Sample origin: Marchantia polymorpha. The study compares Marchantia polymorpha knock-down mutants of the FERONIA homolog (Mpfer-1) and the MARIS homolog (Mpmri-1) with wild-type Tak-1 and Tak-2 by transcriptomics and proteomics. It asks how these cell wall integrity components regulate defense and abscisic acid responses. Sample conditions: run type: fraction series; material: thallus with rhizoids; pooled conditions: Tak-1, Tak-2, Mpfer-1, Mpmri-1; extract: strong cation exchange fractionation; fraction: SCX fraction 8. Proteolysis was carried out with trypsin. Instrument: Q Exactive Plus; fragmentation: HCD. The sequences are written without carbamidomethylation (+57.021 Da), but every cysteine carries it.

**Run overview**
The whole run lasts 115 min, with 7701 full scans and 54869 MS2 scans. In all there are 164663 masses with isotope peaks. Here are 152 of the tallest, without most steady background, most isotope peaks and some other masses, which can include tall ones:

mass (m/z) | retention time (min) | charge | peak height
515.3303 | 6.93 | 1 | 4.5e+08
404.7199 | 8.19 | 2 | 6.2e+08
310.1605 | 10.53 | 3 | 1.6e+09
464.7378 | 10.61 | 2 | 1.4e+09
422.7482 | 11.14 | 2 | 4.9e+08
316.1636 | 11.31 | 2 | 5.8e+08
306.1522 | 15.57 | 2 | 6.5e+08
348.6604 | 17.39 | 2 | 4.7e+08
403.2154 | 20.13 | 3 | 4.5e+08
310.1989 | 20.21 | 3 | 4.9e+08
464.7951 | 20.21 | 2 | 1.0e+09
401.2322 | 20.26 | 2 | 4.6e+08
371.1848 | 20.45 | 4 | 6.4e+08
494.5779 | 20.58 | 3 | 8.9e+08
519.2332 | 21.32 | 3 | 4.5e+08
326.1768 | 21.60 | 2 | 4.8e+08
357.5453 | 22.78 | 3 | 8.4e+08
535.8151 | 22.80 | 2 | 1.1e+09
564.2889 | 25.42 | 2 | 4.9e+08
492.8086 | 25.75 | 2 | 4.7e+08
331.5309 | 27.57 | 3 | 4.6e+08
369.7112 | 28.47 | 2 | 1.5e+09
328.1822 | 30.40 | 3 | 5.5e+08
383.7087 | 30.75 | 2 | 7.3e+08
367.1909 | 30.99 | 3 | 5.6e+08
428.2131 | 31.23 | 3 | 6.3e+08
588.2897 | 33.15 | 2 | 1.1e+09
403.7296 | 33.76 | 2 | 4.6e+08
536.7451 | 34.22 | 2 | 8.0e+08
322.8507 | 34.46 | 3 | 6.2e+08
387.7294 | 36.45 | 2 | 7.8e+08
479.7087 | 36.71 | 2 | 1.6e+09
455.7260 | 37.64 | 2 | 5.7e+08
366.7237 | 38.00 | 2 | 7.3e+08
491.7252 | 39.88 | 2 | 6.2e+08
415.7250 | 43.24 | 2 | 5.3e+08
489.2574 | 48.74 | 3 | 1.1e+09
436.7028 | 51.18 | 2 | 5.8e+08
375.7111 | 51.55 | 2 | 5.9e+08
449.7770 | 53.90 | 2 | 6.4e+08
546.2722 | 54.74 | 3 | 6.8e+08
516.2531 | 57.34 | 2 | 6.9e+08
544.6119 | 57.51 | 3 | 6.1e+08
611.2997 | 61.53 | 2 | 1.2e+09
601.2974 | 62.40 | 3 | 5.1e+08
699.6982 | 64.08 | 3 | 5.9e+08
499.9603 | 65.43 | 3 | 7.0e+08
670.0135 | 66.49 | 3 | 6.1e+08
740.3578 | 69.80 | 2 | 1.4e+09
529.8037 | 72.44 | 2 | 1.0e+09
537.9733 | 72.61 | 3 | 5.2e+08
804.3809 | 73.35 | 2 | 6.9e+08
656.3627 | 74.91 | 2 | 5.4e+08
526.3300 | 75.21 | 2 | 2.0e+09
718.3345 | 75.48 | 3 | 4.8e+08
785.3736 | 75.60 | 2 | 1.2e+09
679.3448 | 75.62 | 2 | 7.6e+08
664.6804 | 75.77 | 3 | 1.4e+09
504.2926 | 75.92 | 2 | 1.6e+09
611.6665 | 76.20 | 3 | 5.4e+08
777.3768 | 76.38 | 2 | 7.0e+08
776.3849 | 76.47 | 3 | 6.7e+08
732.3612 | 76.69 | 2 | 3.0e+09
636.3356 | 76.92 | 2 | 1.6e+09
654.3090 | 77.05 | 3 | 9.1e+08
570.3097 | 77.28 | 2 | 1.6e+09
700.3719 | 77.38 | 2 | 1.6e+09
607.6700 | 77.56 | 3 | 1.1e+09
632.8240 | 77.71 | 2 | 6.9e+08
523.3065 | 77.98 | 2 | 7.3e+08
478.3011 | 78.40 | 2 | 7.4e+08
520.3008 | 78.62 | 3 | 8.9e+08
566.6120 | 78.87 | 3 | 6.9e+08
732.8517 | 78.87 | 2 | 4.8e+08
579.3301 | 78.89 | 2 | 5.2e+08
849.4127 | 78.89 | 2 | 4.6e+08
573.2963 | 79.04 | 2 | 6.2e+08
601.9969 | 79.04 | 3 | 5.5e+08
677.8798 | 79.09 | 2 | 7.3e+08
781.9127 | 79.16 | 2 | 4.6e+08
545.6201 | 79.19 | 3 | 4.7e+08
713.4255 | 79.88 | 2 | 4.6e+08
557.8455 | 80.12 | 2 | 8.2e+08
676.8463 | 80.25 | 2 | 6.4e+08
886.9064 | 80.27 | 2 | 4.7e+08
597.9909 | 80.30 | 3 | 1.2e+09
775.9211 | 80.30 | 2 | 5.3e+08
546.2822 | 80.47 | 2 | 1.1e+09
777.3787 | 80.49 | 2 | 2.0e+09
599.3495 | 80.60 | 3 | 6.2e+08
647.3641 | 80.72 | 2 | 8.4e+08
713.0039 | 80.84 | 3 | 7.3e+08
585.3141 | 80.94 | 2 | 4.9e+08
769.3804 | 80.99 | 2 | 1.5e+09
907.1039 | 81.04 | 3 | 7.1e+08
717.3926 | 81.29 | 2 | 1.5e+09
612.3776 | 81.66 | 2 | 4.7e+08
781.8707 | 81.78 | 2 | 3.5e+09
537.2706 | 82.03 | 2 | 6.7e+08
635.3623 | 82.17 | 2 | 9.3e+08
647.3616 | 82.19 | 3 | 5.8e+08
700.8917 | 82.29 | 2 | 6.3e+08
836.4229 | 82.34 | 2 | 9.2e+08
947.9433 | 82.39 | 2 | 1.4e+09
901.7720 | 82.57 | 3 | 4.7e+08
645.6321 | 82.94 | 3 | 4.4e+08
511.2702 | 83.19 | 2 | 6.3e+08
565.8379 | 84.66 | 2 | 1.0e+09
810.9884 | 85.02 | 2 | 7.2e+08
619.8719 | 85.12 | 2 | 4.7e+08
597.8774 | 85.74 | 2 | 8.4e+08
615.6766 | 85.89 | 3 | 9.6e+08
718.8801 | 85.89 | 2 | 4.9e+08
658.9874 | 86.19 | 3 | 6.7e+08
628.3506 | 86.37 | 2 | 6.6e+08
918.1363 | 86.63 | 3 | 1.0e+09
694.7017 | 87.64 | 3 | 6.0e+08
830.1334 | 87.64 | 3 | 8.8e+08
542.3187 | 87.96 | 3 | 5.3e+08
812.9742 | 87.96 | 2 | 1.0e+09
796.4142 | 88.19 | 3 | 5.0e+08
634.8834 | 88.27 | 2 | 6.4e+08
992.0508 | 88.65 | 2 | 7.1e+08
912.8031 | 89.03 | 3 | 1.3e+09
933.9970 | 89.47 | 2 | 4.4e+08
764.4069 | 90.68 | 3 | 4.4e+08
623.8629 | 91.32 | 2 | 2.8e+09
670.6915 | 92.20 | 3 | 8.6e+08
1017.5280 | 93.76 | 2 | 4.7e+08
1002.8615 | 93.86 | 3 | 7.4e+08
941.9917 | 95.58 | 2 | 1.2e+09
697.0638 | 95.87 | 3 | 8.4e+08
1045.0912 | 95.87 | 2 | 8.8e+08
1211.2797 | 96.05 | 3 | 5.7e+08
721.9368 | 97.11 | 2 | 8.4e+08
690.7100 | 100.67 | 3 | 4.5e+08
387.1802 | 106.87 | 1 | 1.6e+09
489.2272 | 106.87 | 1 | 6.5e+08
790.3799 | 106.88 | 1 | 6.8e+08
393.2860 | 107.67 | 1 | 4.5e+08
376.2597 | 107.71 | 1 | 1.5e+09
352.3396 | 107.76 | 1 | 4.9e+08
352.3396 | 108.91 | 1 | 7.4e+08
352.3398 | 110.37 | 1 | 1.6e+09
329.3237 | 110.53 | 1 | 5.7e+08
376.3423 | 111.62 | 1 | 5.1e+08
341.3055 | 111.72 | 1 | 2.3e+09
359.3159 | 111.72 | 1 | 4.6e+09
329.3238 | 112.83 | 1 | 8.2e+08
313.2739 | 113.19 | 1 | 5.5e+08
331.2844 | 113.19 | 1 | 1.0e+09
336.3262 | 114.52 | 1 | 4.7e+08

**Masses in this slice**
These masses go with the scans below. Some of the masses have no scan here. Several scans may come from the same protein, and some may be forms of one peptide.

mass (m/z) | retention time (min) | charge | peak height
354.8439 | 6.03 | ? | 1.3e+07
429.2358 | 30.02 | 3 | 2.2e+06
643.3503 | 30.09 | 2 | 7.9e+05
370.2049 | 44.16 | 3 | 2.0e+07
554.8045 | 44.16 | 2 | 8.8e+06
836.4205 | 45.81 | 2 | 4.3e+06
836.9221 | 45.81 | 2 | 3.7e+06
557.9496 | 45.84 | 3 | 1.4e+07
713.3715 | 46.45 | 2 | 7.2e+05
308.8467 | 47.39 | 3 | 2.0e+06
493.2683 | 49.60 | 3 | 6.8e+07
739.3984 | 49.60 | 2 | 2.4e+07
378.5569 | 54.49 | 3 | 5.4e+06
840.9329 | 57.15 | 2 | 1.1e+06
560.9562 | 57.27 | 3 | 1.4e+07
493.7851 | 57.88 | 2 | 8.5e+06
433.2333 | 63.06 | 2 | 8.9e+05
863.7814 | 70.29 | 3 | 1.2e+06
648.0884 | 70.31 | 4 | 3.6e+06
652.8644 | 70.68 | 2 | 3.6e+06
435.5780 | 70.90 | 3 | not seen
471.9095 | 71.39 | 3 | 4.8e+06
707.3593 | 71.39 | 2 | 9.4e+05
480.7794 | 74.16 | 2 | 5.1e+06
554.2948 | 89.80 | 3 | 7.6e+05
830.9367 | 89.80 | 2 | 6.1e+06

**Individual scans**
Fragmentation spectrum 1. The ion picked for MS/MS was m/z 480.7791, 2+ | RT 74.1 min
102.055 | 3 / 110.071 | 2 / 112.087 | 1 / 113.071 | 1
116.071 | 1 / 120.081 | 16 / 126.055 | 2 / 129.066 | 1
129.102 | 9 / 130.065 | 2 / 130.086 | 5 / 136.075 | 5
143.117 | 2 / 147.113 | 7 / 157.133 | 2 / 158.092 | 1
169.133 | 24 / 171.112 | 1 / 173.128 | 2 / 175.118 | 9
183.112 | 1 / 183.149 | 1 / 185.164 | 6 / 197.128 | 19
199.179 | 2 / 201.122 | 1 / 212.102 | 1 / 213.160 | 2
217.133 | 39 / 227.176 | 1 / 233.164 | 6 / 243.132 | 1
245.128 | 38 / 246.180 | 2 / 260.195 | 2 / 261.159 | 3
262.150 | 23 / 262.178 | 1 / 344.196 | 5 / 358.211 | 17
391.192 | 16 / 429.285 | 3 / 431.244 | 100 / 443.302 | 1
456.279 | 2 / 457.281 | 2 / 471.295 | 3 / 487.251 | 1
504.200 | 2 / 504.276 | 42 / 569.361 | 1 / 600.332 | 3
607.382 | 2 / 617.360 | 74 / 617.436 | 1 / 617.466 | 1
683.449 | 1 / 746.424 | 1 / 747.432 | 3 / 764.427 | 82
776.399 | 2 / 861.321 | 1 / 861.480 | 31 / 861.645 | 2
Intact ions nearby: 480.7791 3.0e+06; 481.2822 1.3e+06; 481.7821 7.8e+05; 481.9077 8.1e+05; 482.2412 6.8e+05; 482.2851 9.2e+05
Peptide: VPFLLESR
Posterior probability: 99%
Source protein: DJ-1/PfpI domain-containing protein (AXG93_2841s1030, A0A176WR29)
Fragment annotation:
175.118 → y1
262.150 → y2
391.192 → y3
504.276 → y4
617.360 → y5
764.427 → y6
861.480 → y7
431.244 → y7^2+
197.128 → b2
344.196 → b3
457.281 → b4
158.092 → y1-NH3
487.251 → y4-NH3
600.332 → y5-NH3
746.424 → y6-H2O
169.133 → a2
429.285 → a4
199.179 → internal LL-CO
217.133 → internal PF-CO
227.176 → internal LL
233.164 → internal FL-CO
243.132 → internal LE
245.128 → internal PF
261.159 → internal FL
358.211 → internal PFL
471.295 → internal PFLL
102.055 → imm E
112.087 → imm R-NH3
120.081 → imm F

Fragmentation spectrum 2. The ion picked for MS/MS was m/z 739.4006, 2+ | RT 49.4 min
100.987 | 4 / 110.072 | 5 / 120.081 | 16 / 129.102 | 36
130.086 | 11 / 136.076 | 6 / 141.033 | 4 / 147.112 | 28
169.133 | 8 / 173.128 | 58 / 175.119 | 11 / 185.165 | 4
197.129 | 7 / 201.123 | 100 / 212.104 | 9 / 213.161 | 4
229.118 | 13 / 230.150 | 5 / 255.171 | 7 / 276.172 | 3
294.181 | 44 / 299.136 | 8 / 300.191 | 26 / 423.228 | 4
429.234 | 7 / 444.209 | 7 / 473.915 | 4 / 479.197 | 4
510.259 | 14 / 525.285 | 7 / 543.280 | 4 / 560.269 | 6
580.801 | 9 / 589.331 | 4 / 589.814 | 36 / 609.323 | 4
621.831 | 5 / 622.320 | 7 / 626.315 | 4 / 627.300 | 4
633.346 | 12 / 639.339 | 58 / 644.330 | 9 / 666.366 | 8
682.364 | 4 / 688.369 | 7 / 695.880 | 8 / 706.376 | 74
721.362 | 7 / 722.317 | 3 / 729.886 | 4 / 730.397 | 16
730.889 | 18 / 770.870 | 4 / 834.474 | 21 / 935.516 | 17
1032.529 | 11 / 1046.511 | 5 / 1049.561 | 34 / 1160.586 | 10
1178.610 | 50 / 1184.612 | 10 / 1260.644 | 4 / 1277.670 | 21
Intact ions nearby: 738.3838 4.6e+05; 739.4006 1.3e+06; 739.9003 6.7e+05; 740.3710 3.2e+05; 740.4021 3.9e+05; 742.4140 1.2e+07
Peptide: SLVENTKPVSEFK
Posterior probability: 99%
Source protein: DJ-1/PfpI domain-containing protein (AXG93_2841s1030, A0A176WR29)
Fragment annotation:
147.112 → y1
294.181 → y2
510.259 → y4
609.323 → y5
706.376 → y6
834.474 → y7
935.516 → y8
1049.561 → y9
525.285 → y9^2+
1178.610 → y10
1277.670 → y11
639.339 → y11^2+
695.880 → y12^2+
201.123 → b2
300.191 → b3
429.234 → b4
543.280 → b5
644.330 → b6
1184.612 → b11
129.102 → y1-H2O
130.086 → y1-NH3
276.172 → y2-H2O
688.369 → y6-H2O
1032.529 → y9-NH3
1160.586 → y10-H2O
580.801 → y10-H2O^2+
1260.644 → y11-NH3
626.315 → b6-H2O
627.300 → b6-NH3
173.128 → a2
730.397 → parent-H2O^2+
730.889 → parent-NH3^2+
169.133 → internal PV-CO
185.165 → internal LV-CO
197.129 → internal PV
213.161 → internal LV
229.118 → internal VE
230.150 → internal TK
444.209 → internal VENT
560.269 → internal PVSEF
120.081 → imm F

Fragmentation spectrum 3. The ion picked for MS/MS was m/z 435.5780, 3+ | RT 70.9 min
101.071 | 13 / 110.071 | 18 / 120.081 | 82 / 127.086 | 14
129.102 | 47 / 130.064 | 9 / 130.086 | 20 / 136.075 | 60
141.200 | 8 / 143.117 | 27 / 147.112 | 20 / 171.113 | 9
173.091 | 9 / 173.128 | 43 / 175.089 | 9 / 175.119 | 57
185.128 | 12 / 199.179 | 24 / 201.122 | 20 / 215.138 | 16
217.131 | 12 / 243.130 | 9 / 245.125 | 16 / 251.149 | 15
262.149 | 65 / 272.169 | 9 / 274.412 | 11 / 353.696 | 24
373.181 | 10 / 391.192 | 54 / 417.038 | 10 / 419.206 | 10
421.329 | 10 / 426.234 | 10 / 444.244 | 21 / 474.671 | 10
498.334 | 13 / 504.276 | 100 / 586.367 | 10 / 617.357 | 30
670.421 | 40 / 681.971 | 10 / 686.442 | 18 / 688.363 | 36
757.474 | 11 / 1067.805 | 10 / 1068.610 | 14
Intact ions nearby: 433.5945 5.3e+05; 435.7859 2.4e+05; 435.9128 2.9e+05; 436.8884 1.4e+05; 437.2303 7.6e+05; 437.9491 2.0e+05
Against scan 1, the neutral mass is about 344.17 Da heavier. The peaks in common include that scan's y1, y2, y3, y4 and y5. Moved by the same mass: that scan's b3 to 688.363 (b6 here).
Peptide: TDKVPFLLESR
Posterior probability: 99%
Source protein: DJ-1/PfpI domain-containing protein (AXG93_2841s1030, A0A176WR29)
Fragment annotation:
175.119 → y1
262.149 → y2
391.192 → y3
504.276 → y4
617.357 → y5
173.091 → b3^2+
444.244 → b4
688.363 → b6
245.125 → y2-NH3
373.181 → y3-H2O
426.234 → b4-H2O
120.081 → imm F

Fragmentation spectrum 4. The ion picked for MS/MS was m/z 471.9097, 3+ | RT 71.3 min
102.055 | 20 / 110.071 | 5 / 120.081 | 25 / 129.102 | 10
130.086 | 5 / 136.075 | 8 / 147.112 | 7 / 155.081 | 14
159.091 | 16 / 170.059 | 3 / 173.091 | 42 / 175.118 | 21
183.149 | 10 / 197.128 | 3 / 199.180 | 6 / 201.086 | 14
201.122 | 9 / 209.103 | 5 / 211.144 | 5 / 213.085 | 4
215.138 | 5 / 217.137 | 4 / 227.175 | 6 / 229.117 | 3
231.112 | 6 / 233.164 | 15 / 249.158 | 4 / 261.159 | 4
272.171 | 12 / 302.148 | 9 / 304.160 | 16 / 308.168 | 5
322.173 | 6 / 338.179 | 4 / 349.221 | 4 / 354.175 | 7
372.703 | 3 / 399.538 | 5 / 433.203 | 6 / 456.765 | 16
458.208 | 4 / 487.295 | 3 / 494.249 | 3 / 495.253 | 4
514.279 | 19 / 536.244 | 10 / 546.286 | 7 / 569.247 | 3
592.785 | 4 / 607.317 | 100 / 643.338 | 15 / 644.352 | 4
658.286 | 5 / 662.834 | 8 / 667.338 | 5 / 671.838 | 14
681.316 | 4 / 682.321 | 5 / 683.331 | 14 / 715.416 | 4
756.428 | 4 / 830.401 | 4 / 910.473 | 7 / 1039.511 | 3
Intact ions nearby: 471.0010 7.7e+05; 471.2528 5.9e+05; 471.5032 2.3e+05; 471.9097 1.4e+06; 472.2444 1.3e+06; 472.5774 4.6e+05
Peptide: AEWDRLPLEER
Posterior probability: 99%
Source protein: Uncharacterized protein (AXG93_4461s1260, A0A176WPW2)
Fragment annotation:
175.118 → y1
304.160 → y2
433.203 → y3
546.286 → y4
643.338 → y5
322.173 → y5^2+
756.428 → y6
456.765 → y7^2+
514.279 → y8^2+
607.317 → y9^2+
671.838 → y10^2+
201.086 → b2
658.286 → b5
662.834 → y10-H2O^2+
173.091 → a2
183.149 → internal LP-CO
211.144 → internal LP
102.055 → imm E
159.091 → imm W

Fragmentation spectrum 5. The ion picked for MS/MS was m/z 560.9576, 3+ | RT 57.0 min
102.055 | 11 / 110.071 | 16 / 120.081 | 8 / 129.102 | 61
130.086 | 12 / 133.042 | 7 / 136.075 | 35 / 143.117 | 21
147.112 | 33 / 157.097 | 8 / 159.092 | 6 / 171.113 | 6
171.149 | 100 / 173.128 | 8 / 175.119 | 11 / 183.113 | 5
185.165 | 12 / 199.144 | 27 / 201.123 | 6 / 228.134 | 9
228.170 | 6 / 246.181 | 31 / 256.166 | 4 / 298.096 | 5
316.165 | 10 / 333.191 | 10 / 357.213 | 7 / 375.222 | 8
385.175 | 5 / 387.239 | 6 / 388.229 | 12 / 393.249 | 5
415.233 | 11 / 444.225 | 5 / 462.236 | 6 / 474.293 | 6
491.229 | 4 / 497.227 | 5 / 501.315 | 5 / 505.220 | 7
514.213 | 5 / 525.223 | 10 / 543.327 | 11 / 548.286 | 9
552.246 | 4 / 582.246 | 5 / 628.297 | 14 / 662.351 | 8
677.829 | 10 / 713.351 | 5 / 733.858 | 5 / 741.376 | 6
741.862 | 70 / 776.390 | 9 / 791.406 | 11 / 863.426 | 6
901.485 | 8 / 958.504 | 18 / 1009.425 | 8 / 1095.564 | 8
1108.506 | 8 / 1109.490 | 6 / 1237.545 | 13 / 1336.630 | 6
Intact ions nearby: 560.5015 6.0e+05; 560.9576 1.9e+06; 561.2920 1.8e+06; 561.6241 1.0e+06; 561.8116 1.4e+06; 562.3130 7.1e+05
Peptide: VVGAVCHGPCGLVEVK
Posterior probability: 99%
Source protein: DJ-1/PfpI domain-containing protein (AXG93_2841s1030, A0A176WR29)
Fragment annotation:
147.112 → y1
246.181 → y2
375.222 → y3
474.293 → y4
901.485 → y8
958.504 → y9
1095.564 → y10
548.286 → y10^2+
628.297 → y11^2+
677.829 → y12^2+
713.351 → y13^2+
741.862 → y14^2+
791.406 → y15^2+
199.144 → b2
256.166 → b3
129.102 → y1-H2O
130.086 → y1-NH3
357.213 → y3-H2O
1336.630 → y12-H2O
171.149 → a2
228.170 → a3
143.117 → internal AV-CO
157.097 → internal VG
171.113 → internal AV
228.134 → internal VGA
298.096 → internal CH
102.055 → imm E
110.071 → imm H
133.042 → imm C(cam)
Probable second peptide in the scan: VKPSAEEYNSLEWK (3+), giving y2 333.191, y3 462.236, y5 662.351, b7 741.376, y6 776.390

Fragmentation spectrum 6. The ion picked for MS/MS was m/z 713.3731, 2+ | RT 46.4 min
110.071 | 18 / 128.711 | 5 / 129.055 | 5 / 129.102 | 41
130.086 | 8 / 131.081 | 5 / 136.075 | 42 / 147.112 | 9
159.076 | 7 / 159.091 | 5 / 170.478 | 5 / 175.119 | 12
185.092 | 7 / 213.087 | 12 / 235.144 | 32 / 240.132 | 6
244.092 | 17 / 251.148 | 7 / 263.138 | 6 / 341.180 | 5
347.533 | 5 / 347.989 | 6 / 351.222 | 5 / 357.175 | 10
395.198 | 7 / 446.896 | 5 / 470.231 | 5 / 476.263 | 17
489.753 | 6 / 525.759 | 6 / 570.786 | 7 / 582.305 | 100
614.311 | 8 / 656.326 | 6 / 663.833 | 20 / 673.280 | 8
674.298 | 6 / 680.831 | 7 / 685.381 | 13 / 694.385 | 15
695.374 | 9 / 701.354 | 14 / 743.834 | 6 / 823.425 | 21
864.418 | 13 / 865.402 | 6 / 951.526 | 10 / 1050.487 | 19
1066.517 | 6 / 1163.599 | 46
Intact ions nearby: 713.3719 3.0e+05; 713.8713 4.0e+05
Peptide: VYPDKESVIYGR
Posterior probability: 95%
Source protein: Uncharacterized protein (AXG93_4461s1260, A0A176WPW2)
Fragment annotation:
175.119 → y1
395.198 → y3
694.385 → y6
823.425 → y7
951.526 → y8
476.263 → y8^2+
1163.599 → y10
582.305 → y10^2+
663.833 → y11^2+
263.138 → b2
235.144 → a2
185.092 → internal PD-CO
213.087 → internal PD
341.180 → internal PDK
656.326 → internal PDKESV
136.075 → imm Y

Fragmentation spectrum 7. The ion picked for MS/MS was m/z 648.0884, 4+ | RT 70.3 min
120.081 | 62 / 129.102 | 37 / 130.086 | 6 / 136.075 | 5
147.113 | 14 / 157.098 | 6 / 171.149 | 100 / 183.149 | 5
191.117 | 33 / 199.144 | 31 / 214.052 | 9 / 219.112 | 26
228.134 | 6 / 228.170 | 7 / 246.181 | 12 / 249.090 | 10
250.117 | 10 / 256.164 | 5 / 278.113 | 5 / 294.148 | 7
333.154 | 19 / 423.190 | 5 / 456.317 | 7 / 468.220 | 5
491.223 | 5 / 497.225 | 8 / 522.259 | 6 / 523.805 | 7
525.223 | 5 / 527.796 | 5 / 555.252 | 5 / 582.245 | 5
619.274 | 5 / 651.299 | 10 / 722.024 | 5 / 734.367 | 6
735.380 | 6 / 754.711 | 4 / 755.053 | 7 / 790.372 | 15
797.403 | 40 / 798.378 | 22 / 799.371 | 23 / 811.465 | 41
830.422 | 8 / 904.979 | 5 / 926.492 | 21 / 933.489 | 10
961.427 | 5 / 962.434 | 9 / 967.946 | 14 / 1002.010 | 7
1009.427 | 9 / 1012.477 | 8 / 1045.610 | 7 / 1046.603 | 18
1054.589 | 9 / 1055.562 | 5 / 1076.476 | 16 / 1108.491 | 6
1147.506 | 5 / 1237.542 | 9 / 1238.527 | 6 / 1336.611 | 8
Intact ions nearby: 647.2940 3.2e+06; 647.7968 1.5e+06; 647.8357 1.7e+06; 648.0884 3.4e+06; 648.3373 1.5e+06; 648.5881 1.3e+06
Peptide: VVGAVCHGPCGLVEVKDPSGNPIVK selected as M+1
Posterior probability: 99%
Source protein: DJ-1/PfpI domain-containing protein (AXG93_2841s1030, A0A176WR29)
Fragment annotation:
147.113 → y1
246.181 → y2
456.317 → y4
811.465 → y8
926.492 → y9
1054.589 → y10
527.796 → y10^2+
904.979 → y17^2+
933.489 → y18^2+
1002.010 → y19^2+
754.711 → y21^3+
797.403 → y23^3+
830.422 → y24^3+
199.144 → b2
256.164 → b3
129.102 → y1-H2O
130.086 → y1-NH3
1076.476 → b11-H2O
171.149 → a2
228.170 → a3
157.098 → internal VG
228.134 → internal VGA

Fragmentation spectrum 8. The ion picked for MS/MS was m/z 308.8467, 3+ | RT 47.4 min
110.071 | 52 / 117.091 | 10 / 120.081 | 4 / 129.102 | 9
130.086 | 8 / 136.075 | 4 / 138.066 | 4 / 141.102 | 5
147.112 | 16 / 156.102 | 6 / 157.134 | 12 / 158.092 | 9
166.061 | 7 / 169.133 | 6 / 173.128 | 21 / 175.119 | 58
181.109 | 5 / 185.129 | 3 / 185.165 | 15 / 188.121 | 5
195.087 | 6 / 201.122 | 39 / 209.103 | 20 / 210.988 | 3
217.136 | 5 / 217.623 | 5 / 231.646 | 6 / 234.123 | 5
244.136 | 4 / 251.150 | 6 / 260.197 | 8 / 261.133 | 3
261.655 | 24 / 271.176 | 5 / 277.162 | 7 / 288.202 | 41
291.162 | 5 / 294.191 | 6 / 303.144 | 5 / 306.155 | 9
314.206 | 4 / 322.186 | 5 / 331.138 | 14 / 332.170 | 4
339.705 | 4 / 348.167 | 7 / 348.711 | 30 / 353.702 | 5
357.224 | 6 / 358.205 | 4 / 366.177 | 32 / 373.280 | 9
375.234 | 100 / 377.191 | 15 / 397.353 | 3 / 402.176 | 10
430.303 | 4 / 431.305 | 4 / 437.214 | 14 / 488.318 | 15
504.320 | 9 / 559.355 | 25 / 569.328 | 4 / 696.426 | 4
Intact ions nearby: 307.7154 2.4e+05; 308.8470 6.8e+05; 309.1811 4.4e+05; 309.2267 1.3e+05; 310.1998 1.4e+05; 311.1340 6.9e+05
Peptide: DIHALSIR
Posterior probability: 99%
Source protein: BolA-like protein (AXG93_146s1190, A0A176W7S2)
Fragment annotation:
175.119 → y1
288.202 → y2
375.234 → y3
188.121 → y3^2+
488.318 → y4
559.355 → y5
348.711 → y6^2+
366.177 → b3
437.214 → b4
158.092 → y1-NH3
271.176 → y2-NH3
357.224 → y3-H2O
358.205 → y3-NH3
339.705 → y6-H2O^2+
348.167 → b3-H2O
201.122 → a2
157.134 → internal AL-CO
181.109 → internal HA-CO
185.129 → internal AL
209.103 → internal HA
251.150 → internal IH
314.206 → internal LSI
322.186 → internal IHA
110.071 → imm H

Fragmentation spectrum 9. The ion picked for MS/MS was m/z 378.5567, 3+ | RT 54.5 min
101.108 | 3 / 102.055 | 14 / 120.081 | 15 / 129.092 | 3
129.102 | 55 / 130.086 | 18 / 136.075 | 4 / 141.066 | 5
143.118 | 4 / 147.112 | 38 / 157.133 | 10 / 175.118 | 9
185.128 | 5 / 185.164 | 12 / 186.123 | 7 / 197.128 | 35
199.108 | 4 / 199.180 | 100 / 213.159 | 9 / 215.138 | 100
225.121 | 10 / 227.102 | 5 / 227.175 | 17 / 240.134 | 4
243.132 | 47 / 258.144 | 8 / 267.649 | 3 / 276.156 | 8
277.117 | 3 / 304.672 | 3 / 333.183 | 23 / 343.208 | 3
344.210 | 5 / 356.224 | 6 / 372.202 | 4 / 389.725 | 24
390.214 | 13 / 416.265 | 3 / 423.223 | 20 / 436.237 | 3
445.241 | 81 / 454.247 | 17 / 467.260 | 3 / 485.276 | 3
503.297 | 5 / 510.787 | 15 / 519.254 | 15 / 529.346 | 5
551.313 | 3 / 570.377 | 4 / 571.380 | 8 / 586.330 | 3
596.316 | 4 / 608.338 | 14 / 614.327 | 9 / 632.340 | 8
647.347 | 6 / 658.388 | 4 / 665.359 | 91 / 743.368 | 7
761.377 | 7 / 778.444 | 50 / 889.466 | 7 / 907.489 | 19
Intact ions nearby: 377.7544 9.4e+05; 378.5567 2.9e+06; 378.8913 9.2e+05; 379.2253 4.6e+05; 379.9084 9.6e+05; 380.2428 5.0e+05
Peptide: LIELGGKFEK
Posterior probability: 99%
Source protein: DJ-1/PfpI domain-containing protein (AXG93_2841s1030, A0A176WR29)
Fragment annotation:
147.112 → y1
276.156 → y2
423.223 → y3
551.313 → y4
608.338 → y5
304.672 → y5^2+
665.359 → y6
333.183 → y6^2+
778.444 → y7
389.725 → y7^2+
907.489 → y8
454.247 → y8^2+
510.787 → y9^2+
227.175 → b2
129.102 → y1-H2O
130.086 → y1-NH3
258.144 → y2-H2O
267.649 → y4-NH3^2+
647.347 → y6-H2O
445.241 → y8-H2O^2+
485.276 → b9-H2O^2+
199.180 → a2
186.123 → internal GK
215.138 → internal IE-CO
225.121 → internal IE-H2O
243.132 → internal IE
277.117 → internal FE
390.214 → internal GGKF
101.108 → imm K
102.055 → imm E
120.081 → imm F

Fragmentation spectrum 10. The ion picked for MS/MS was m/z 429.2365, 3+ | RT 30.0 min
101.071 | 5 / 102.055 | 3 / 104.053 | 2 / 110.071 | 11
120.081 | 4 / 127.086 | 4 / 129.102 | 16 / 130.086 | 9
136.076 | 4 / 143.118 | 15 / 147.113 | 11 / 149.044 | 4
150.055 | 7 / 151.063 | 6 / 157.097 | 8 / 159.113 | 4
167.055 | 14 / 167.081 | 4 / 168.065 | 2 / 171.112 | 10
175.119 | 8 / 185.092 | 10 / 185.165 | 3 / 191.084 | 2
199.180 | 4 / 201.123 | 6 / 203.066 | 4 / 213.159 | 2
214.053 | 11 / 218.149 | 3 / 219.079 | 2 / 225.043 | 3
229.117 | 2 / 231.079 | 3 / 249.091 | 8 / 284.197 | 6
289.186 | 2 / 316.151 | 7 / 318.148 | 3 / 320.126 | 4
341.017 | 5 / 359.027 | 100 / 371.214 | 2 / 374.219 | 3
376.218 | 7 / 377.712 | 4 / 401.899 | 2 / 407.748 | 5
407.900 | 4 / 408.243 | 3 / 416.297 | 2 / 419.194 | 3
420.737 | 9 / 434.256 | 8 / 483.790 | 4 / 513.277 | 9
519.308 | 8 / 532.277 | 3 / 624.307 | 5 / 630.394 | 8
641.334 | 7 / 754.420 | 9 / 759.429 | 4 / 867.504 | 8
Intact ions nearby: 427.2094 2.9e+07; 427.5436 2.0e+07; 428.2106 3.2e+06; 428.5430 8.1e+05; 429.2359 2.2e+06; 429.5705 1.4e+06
Peptide: TM[+15.9949]AVLLQHSAAK
Posterior probability: 99%
Source protein: Uncharacterized protein (AXG93_4461s1260, A0A176WPW2)
Fragment annotation:
147.113 → y1
218.149 → y2
289.186 → y3
376.218 → y4
513.277 → y5
641.334 → y6
754.420 → y7
377.712 → y7^2+
867.504 → y8
434.256 → y8^2+
483.790 → y9^2+
519.308 → y10^2+
249.091 → b2
320.126 → b3
419.194 → b4
532.277 → b5
129.102 → y1-H2O
130.086 → y1-NH3
201.123 → y2-NH3
624.307 → y6-NH3
185.092 → b2-CH4SO
231.079 → b2-H2O
407.900 → parent-CH4SO^3+
284.197 → internal AVL
318.148 → internal M[+15.9949]AV
101.071 → imm Q
104.053 → imm M
110.071 → imm H

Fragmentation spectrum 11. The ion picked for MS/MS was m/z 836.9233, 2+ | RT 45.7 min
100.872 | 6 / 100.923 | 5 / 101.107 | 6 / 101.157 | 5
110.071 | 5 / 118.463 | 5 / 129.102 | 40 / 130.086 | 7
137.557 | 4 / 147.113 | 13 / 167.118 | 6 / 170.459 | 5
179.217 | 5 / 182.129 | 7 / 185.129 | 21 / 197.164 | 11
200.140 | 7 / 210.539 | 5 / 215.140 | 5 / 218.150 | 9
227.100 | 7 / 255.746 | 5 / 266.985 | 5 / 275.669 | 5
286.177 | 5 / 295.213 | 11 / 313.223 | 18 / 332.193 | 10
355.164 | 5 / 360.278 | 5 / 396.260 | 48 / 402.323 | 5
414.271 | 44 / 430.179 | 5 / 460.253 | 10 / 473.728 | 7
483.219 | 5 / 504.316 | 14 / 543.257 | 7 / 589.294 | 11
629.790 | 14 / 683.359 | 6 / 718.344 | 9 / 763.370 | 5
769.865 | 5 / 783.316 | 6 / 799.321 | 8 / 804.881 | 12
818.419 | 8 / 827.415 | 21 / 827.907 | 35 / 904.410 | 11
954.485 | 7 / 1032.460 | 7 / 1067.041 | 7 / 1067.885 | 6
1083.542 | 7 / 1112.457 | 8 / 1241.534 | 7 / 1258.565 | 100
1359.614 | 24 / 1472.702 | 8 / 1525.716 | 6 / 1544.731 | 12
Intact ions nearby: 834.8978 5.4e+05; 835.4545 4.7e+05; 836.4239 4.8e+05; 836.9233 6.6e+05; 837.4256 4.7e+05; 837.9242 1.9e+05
Peptide: KALTPEQWEEQNAK selected as M+1
Posterior probability: 99%
Source protein: BolA-like protein (AXG93_146s1190, A0A176W7S2)
Fragment annotation:
147.113 → y1
218.150 → y2
332.193 → y3
460.253 → y4
589.294 → y5
718.344 → y6
904.410 → y7
1032.460 → y8
1258.565 → y10
629.790 → y10^2+
1359.614 → y11
1472.702 → y12
200.140 → b2
313.223 → b3
414.271 → b4
1083.542 → b9
1525.716 → b13
763.370 → b13^2+
129.102 → y1-H2O
130.086 → y1-NH3
1241.534 → y10-NH3
182.129 → b2-H2O
295.213 → b3-H2O
396.260 → b4-H2O
101.107 → a1
827.415 → parent-H2O^2+
827.907 → parent-NH3^2+
185.129 → internal AL
215.140 → internal LT
227.100 → internal PE
286.177 → internal ALT
799.321 → internal PEQWEE

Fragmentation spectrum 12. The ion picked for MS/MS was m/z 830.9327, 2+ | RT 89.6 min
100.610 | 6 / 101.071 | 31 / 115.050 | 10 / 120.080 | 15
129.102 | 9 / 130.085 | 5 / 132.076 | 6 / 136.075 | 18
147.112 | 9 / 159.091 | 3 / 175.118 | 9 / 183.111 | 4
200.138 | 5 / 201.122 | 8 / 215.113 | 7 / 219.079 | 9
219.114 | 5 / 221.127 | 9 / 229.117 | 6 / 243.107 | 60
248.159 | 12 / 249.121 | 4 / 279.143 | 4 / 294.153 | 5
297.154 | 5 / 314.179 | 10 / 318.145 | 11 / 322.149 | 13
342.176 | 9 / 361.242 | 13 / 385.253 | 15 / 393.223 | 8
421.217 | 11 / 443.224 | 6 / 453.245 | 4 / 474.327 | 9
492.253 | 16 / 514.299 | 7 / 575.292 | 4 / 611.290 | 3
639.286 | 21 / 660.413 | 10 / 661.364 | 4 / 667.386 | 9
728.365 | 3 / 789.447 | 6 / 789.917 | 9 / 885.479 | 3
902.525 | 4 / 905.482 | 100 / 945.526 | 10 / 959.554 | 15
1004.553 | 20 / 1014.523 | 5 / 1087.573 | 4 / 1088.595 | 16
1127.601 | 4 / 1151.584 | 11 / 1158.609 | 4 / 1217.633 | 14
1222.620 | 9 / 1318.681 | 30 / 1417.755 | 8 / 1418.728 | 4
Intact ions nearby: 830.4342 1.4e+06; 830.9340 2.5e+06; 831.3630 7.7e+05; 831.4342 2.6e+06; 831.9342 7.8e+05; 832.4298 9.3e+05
Peptide: GGQVTEEGLEWLLTK selected as M+1
Posterior probability: 99%
Source protein: NAD(+) kinase (Mp_4g22570, A0AAF6BCN9)
Fragment annotation:
147.112 → y1
248.159 → y2
361.242 → y3
474.327 → y4
660.413 → y5
789.447 → y6
902.525 → y7
959.554 → y8
1088.595 → y9
1217.633 → y10
1318.681 → y11
1417.755 → y12
115.050 → b2
243.107 → b3
342.176 → b4
443.224 → b5
129.102 → y1-H2O
130.085 → y1-NH3
215.113 → a3
314.179 → a4
514.299 → internal WLLT
101.071 → imm Q
159.091 → imm W

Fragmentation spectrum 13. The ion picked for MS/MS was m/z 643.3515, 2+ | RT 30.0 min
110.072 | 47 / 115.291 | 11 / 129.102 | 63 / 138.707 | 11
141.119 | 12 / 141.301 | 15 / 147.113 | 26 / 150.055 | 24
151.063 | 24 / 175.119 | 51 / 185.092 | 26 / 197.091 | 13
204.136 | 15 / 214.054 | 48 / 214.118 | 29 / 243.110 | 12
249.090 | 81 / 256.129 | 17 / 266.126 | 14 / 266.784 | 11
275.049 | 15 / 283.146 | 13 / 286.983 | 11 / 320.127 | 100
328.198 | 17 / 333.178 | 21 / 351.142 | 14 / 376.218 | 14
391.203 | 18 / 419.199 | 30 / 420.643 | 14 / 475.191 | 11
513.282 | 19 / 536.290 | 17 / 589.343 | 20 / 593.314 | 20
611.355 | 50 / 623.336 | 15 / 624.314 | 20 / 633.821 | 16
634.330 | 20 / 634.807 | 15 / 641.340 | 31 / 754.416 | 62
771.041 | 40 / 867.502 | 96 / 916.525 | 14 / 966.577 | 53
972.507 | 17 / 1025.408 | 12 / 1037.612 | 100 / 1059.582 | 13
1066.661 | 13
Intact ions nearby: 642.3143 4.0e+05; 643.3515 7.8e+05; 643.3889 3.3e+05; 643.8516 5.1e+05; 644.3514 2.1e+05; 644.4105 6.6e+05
Same neutral mass as scan 10, at another charge and at about the same time. Recurring here: that scan's b3, b4, y1, y4, y5, y6, y7 and y8.
Peptide: TM[+15.9949]AVLLQHSAAK
Posterior probability: 99%
Source protein: Uncharacterized protein (AXG93_4461s1260, A0A176WPW2)
Fragment annotation:
147.113 → y1
376.218 → y4
513.282 → y5
641.340 → y6
754.416 → y7
867.502 → y8
966.577 → y9
1037.612 → y10
249.090 → b2
320.127 → b3
419.199 → b4
129.102 → y1-H2O
623.336 → y6-H2O
624.314 → y6-NH3
185.092 → b2-CH4SO
256.129 → b3-CH4SO
391.203 → a4
611.355 → parent-CH4SO^2+
266.126 → internal QH
110.072 → imm H

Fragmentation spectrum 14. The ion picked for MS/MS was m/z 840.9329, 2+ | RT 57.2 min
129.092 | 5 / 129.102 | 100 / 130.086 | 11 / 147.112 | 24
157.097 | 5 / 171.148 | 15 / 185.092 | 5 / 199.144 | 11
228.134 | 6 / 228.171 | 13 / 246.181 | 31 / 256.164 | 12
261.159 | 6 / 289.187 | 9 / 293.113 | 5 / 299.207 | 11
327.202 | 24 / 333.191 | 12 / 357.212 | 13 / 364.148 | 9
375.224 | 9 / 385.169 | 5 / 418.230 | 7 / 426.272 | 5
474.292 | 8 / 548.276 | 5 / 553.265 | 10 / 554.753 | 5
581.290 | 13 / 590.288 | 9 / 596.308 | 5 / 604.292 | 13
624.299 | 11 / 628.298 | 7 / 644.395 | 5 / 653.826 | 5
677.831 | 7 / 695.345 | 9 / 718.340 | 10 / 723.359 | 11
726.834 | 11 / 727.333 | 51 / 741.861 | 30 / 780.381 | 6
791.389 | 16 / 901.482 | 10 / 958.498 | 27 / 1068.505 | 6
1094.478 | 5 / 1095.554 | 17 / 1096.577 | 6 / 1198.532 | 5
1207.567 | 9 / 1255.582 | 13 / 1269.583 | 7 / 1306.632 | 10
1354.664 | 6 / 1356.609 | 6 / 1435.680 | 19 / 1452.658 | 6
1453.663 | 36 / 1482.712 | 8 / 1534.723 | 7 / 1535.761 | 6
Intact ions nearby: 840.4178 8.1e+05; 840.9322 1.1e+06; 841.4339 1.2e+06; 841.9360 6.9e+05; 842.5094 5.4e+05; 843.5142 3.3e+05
The same neutral mass as scan 5, at another charge and at about the same time. Recurring here: that scan's y8, y9, y10, y10^2+, y11^2+, y12^2+, y14^2+ and y15^2+.
Peptide: VVGAVCHGPCGLVEVK
Posterior probability: 99%
Source protein: DJ-1/PfpI domain-containing protein (AXG93_2841s1030, A0A176WR29)
Fragment annotation:
147.112 → y1
246.181 → y2
375.224 → y3
474.292 → y4
644.395 → y6
901.482 → y8
958.498 → y9
1095.554 → y10
548.276 → y10^2+
1255.582 → y11
628.298 → y11^2+
1354.664 → y12
677.831 → y12^2+
1482.712 → y14
741.861 → y14^2+
791.389 → y15^2+
199.144 → b2
256.164 → b3
327.202 → b4
426.272 → b5
723.359 → b7
780.381 → b8
1094.478 → b11
1207.567 → b12
604.292 → b12^2+
1306.632 → b13
653.826 → b13^2+
1435.680 → b14
718.340 → b14^2+
1534.723 → b15
129.102 → y1-H2O
130.086 → y1-NH3
357.212 → y3-H2O
171.148 → a2
228.171 → a3
299.207 → a4
157.097 → internal VG
228.134 → internal VGA

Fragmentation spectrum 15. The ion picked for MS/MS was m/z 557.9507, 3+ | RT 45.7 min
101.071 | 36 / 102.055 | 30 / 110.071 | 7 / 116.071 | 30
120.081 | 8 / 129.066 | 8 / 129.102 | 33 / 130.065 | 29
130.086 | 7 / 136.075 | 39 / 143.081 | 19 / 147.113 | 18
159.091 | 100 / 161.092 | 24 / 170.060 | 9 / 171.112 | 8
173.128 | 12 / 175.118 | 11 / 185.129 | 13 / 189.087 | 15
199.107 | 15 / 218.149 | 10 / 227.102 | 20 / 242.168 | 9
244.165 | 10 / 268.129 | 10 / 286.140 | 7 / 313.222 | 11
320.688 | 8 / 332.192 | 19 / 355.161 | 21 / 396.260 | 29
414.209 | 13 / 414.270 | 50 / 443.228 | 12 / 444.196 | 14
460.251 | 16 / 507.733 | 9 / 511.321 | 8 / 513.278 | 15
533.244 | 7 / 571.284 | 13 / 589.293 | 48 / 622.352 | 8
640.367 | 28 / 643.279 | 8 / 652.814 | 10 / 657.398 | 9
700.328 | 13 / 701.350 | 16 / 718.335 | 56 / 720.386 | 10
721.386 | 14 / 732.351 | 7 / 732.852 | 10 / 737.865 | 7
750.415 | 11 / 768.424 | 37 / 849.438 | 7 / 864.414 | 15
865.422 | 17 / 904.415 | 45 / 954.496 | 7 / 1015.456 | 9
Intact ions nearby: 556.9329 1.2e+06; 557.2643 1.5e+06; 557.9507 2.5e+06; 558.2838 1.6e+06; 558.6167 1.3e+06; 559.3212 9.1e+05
Peptide: KALTPEQWEEQNAK
Posterior probability: 99%
Source protein: BolA-like protein (AXG93_146s1190, A0A176W7S2)
Fragment annotation:
147.113 → y1
218.149 → y2
332.192 → y3
460.251 → y4
589.293 → y5
718.335 → y6
904.415 → y7
313.222 → b3
414.270 → b4
511.321 → b5
640.367 → b6
320.688 → b6^2+
768.424 → b7
954.496 → b8
129.102 → y1-H2O
130.086 → y1-NH3
443.228 → y4-NH3
571.284 → y5-H2O
700.328 → y6-H2O
444.196 → y7-NH3^2+
507.733 → y8-H2O^2+
396.260 → b4-H2O
622.352 → b6-H2O
750.415 → b7-H2O
171.112 → internal TP-CO
185.129 → internal AL
199.107 → internal TP
227.102 → internal PE
355.161 → internal PEQ
101.071 → imm Q
102.055 → imm E
159.091 → imm W

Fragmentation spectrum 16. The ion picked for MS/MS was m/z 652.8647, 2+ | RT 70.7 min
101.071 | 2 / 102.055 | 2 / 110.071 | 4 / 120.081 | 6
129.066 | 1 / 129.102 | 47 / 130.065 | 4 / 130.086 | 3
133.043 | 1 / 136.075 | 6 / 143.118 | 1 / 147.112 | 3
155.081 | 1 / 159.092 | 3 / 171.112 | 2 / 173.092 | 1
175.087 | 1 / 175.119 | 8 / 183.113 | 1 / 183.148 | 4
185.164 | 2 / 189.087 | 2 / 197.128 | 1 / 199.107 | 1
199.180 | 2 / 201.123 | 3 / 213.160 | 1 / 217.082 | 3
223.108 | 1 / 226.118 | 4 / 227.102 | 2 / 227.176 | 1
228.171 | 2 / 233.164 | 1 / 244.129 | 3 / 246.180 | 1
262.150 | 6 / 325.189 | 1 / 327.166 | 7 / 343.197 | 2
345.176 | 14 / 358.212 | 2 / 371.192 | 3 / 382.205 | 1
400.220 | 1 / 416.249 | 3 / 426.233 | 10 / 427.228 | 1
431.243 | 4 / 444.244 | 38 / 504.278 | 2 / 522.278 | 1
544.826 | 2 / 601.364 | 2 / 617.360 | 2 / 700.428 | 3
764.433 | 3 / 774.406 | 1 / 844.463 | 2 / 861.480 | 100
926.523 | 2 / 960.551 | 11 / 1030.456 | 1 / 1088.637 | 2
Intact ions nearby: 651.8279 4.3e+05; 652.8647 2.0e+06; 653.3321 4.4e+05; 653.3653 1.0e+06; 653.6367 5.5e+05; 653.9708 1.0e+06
Same neutral mass as scan 3, at another charge and at about the same time. Recurring here: that scan's b4, y1, y2, y4 and y5.
Peptide: TDKVPFLLESR
Posterior probability: 99%
Source protein: DJ-1/PfpI domain-containing protein (AXG93_2841s1030, A0A176WR29)
Fragment annotation:
175.119 → y1
262.150 → y2
504.278 → y4
617.360 → y5
764.433 → y6
861.480 → y7
431.243 → y7^2+
960.551 → y8
1088.637 → y9
544.826 → y9^2+
217.082 → b2
345.176 → b3
444.244 → b4
327.166 → b3-H2O
426.233 → b4-H2O
189.087 → a2
416.249 → a4
197.128 → internal VP
199.180 → internal LL-CO
227.176 → internal LL
228.171 → internal KV
244.129 → internal DK
343.197 → internal DKV
358.212 → internal PFL
102.055 → imm E
120.081 → imm F

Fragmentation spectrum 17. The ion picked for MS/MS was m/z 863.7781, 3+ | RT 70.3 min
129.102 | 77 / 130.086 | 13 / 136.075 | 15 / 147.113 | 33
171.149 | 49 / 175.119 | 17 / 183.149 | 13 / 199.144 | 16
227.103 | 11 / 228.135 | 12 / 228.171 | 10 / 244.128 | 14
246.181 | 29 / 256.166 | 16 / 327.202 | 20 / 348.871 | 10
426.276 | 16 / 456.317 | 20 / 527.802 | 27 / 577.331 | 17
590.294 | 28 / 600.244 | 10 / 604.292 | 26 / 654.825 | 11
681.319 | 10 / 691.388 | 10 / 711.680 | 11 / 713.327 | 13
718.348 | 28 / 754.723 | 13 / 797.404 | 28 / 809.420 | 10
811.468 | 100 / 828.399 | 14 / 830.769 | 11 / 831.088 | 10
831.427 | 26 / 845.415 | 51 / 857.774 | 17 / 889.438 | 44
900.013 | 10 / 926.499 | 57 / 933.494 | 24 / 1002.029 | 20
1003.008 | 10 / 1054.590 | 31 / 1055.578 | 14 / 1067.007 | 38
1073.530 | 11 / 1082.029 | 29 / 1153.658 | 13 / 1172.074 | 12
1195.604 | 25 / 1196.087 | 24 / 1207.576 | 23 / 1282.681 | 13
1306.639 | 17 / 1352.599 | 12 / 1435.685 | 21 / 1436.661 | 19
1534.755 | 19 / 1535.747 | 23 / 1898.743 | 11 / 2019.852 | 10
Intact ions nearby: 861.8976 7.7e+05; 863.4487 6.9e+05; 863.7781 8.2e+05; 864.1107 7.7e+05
Peptide: VVGAVCHGPCGLVEVKDPSGNPIVK selected as M+1
Posterior probability: 90%
Source protein: DJ-1/PfpI domain-containing protein (AXG93_2841s1030, A0A176WR29)
Fragment annotation:
147.113 → y1
246.181 → y2
456.317 → y4
811.468 → y8
926.499 → y9
1054.590 → y10
527.802 → y10^2+
1153.658 → y11
577.331 → y11^2+
1282.681 → y12
691.388 → y13^2+
933.494 → y18^2+
1002.029 → y19^2+
1082.029 → y20^2+
1195.604 → y23^2+
797.404 → y23^3+
199.144 → b2
256.166 → b3
327.202 → b4
426.276 → b5
1207.576 → b12
604.292 → b12^2+
1306.639 → b13
1435.685 → b14
718.348 → b14^2+
1534.755 → b15
889.438 → b17^2+
1067.007 → b21^2+
1172.074 → b23^2+
129.102 → y1-H2O
130.086 → y1-NH3
1073.530 → y20-NH3^2+
171.149 → a2
228.171 → a3
857.774 → parent-NH3^3+
228.135 → internal VGA
244.128 → internal KD
1535.747 → b15 isotope

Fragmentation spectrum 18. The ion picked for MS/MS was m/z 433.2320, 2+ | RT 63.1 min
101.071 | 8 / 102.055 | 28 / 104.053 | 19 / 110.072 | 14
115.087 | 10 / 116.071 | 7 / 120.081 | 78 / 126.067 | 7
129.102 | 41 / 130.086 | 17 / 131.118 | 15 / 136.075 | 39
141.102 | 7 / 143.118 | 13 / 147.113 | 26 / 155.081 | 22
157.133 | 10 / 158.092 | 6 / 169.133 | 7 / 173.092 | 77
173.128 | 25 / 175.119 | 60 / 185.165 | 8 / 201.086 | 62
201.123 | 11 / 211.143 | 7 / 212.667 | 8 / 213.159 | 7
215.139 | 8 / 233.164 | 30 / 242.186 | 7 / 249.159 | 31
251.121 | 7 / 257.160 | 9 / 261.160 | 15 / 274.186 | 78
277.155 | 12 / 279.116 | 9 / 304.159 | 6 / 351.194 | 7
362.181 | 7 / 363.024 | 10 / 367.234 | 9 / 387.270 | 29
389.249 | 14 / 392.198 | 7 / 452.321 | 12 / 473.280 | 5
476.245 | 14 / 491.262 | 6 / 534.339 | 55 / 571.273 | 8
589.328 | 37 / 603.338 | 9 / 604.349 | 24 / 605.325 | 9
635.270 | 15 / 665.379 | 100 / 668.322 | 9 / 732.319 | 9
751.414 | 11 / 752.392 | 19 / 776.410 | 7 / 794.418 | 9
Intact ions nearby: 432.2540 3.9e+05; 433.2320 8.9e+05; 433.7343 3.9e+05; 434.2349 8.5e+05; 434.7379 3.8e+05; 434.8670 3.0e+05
Peptide: AEMFLVR
Posterior probability: 99%
Source protein: NAD(+) kinase (Mp_4g22570, A0AAF6BCN9)
Fragment annotation:
175.119 → y1
274.186 → y2
387.270 → y3
534.339 → y4
665.379 → y5
794.418 → y6
201.086 → b2
158.092 → y1-NH3
257.160 → y2-NH3
776.410 → y6-H2O
173.092 → a2
185.165 → internal LV-CO
213.159 → internal LV
233.164 → internal FL-CO
251.121 → internal MF-CO
261.160 → internal FL
279.116 → internal MF
392.198 → internal MFL
102.055 → imm E
104.053 → imm M
120.081 → imm F

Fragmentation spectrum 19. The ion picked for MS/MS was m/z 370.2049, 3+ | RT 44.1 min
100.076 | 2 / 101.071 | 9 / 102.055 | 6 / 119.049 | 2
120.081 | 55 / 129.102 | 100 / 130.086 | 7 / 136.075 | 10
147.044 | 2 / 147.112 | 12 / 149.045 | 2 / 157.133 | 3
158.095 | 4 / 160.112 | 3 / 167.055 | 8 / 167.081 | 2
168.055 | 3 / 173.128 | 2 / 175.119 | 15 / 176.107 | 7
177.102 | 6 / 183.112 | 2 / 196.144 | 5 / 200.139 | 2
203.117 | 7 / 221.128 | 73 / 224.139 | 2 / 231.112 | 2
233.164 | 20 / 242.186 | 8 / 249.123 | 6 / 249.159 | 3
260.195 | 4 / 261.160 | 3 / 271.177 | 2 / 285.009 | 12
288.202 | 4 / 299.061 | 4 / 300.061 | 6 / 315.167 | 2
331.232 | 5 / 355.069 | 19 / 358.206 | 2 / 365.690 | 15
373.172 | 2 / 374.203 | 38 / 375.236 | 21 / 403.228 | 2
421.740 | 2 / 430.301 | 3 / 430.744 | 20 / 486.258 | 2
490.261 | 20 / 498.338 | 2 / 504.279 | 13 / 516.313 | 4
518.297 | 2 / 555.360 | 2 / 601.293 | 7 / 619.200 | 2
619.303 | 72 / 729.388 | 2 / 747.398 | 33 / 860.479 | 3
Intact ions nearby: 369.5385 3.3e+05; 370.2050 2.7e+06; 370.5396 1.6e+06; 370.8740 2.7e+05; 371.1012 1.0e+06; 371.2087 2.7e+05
Peptide: TFLKEDSLR
Posterior probability: 99%
Source protein: DJ-1/PfpI domain-containing protein (AXG93_2841s1030, A0A176WR29)
Fragment annotation:
175.119 → y1
288.202 → y2
375.236 → y3
490.261 → y4
619.303 → y5
747.398 → y6
374.203 → y6^2+
860.479 → y7
430.744 → y7^2+
504.279 → y8^2+
249.123 → b2
158.095 → y1-NH3
271.177 → y2-NH3
358.206 → y3-NH3
601.293 → y5-H2O
729.388 → y6-H2O
365.690 → y6-NH3^2+
421.740 → y7-H2O^2+
231.112 → b2-H2O
221.128 → a2
233.164 → internal FL-CO
242.186 → internal LK
261.160 → internal FL
373.172 → internal KED
486.258 → internal LKED
518.297 → internal FLKE
102.055 → imm E
120.081 → imm F

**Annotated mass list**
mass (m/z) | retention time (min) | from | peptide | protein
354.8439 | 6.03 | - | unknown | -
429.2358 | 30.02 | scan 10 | TM[+15.9949]AVLLQHSAAK | Uncharacterized protein (A0A176WPW2)
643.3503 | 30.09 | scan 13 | TM[+15.9949]AVLLQHSAAK | Uncharacterized protein (A0A176WPW2)
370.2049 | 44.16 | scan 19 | TFLKEDSLR | DJ-1/PfpI domain-containing protein (A0A176WR29)
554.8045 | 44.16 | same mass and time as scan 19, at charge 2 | TFLKEDSLR | DJ-1/PfpI domain-containing protein (A0A176WR29)
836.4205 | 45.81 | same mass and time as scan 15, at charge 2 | KALTPEQWEEQNAK | BolA-like protein (A0A176W7S2)
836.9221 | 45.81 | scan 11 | KALTPEQWEEQNAK selected as M+1 | BolA-like protein (A0A176W7S2)
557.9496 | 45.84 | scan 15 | KALTPEQWEEQNAK | BolA-like protein (A0A176W7S2)
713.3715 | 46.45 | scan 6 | VYPDKESVIYGR | Uncharacterized protein (A0A176WPW2)
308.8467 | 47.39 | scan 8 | DIHALSIR | BolA-like protein (A0A176W7S2)
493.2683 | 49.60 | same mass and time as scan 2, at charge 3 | SLVENTKPVSEFK | DJ-1/PfpI domain-containing protein (A0A176WR29)
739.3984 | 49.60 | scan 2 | SLVENTKPVSEFK | DJ-1/PfpI domain-containing protein (A0A176WR29)
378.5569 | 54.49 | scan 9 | LIELGGKFEK | DJ-1/PfpI domain-containing protein (A0A176WR29)
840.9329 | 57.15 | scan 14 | VVGAVCHGPCGLVEVK | DJ-1/PfpI domain-containing protein (A0A176WR29)
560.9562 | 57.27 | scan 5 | VVGAVCHGPCGLVEVK | DJ-1/PfpI domain-containing protein (A0A176WR29)
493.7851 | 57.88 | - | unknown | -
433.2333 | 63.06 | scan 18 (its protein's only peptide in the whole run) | AEMFLVR | NAD(+) kinase (A0AAF6BCN9) (rests on one peptide)
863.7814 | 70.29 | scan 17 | VVGAVCHGPCGLVEVKDPSGNPIVK selected as M+1 | DJ-1/PfpI domain-containing protein (A0A176WR29)
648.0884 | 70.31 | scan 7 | VVGAVCHGPCGLVEVKDPSGNPIVK selected as M+1 | DJ-1/PfpI domain-containing protein (A0A176WR29)
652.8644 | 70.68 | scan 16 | TDKVPFLLESR | DJ-1/PfpI domain-containing protein (A0A176WR29)
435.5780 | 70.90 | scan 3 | TDKVPFLLESR | DJ-1/PfpI domain-containing protein (A0A176WR29)
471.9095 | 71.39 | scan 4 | AEWDRLPLEER | Uncharacterized protein (A0A176WPW2)
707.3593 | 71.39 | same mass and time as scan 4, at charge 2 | AEWDRLPLEER | Uncharacterized protein (A0A176WPW2)
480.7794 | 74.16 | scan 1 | VPFLLESR | DJ-1/PfpI domain-containing protein (A0A176WR29)
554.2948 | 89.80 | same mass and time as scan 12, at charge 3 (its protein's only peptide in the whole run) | GGQVTEEGLEWLLTK selected as M+1 | NAD(+) kinase (A0AAF6BCN9) (rests on one peptide)
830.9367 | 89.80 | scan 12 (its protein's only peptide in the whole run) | GGQVTEEGLEWLLTK selected as M+1 | NAD(+) kinase (A0AAF6BCN9) (rests on one peptide)

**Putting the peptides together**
- Scans 1, 2, 3, 5, 7, 9, 14, 16, 17 and 19: 7 peptides of DJ-1/PfpI domain-containing protein (AXG93_2841s1030, A0A176WR29). These scans cover residues 71-92, 132-156 and 174-194 of its 229 residues.
- Scans 4, 6, 10 and 13: 3 peptides of Uncharacterized protein (AXG93_4461s1260, A0A176WPW2). These scans cover residues 28-39, 104-115 and 353-363 of its 560 residues.
- Scans 8, 11 and 15: 2 peptides of BolA-like protein (AXG93_146s1190, A0A176W7S2). These scans cover residues 65-86 of its 91 residues.
- Scans 12 and 18: 2 peptides of NAD(+) kinase (Mp_4g22570, A0AAF6BCN9). These scans cover residues 362-376 and 770-776 of its 1123 residues.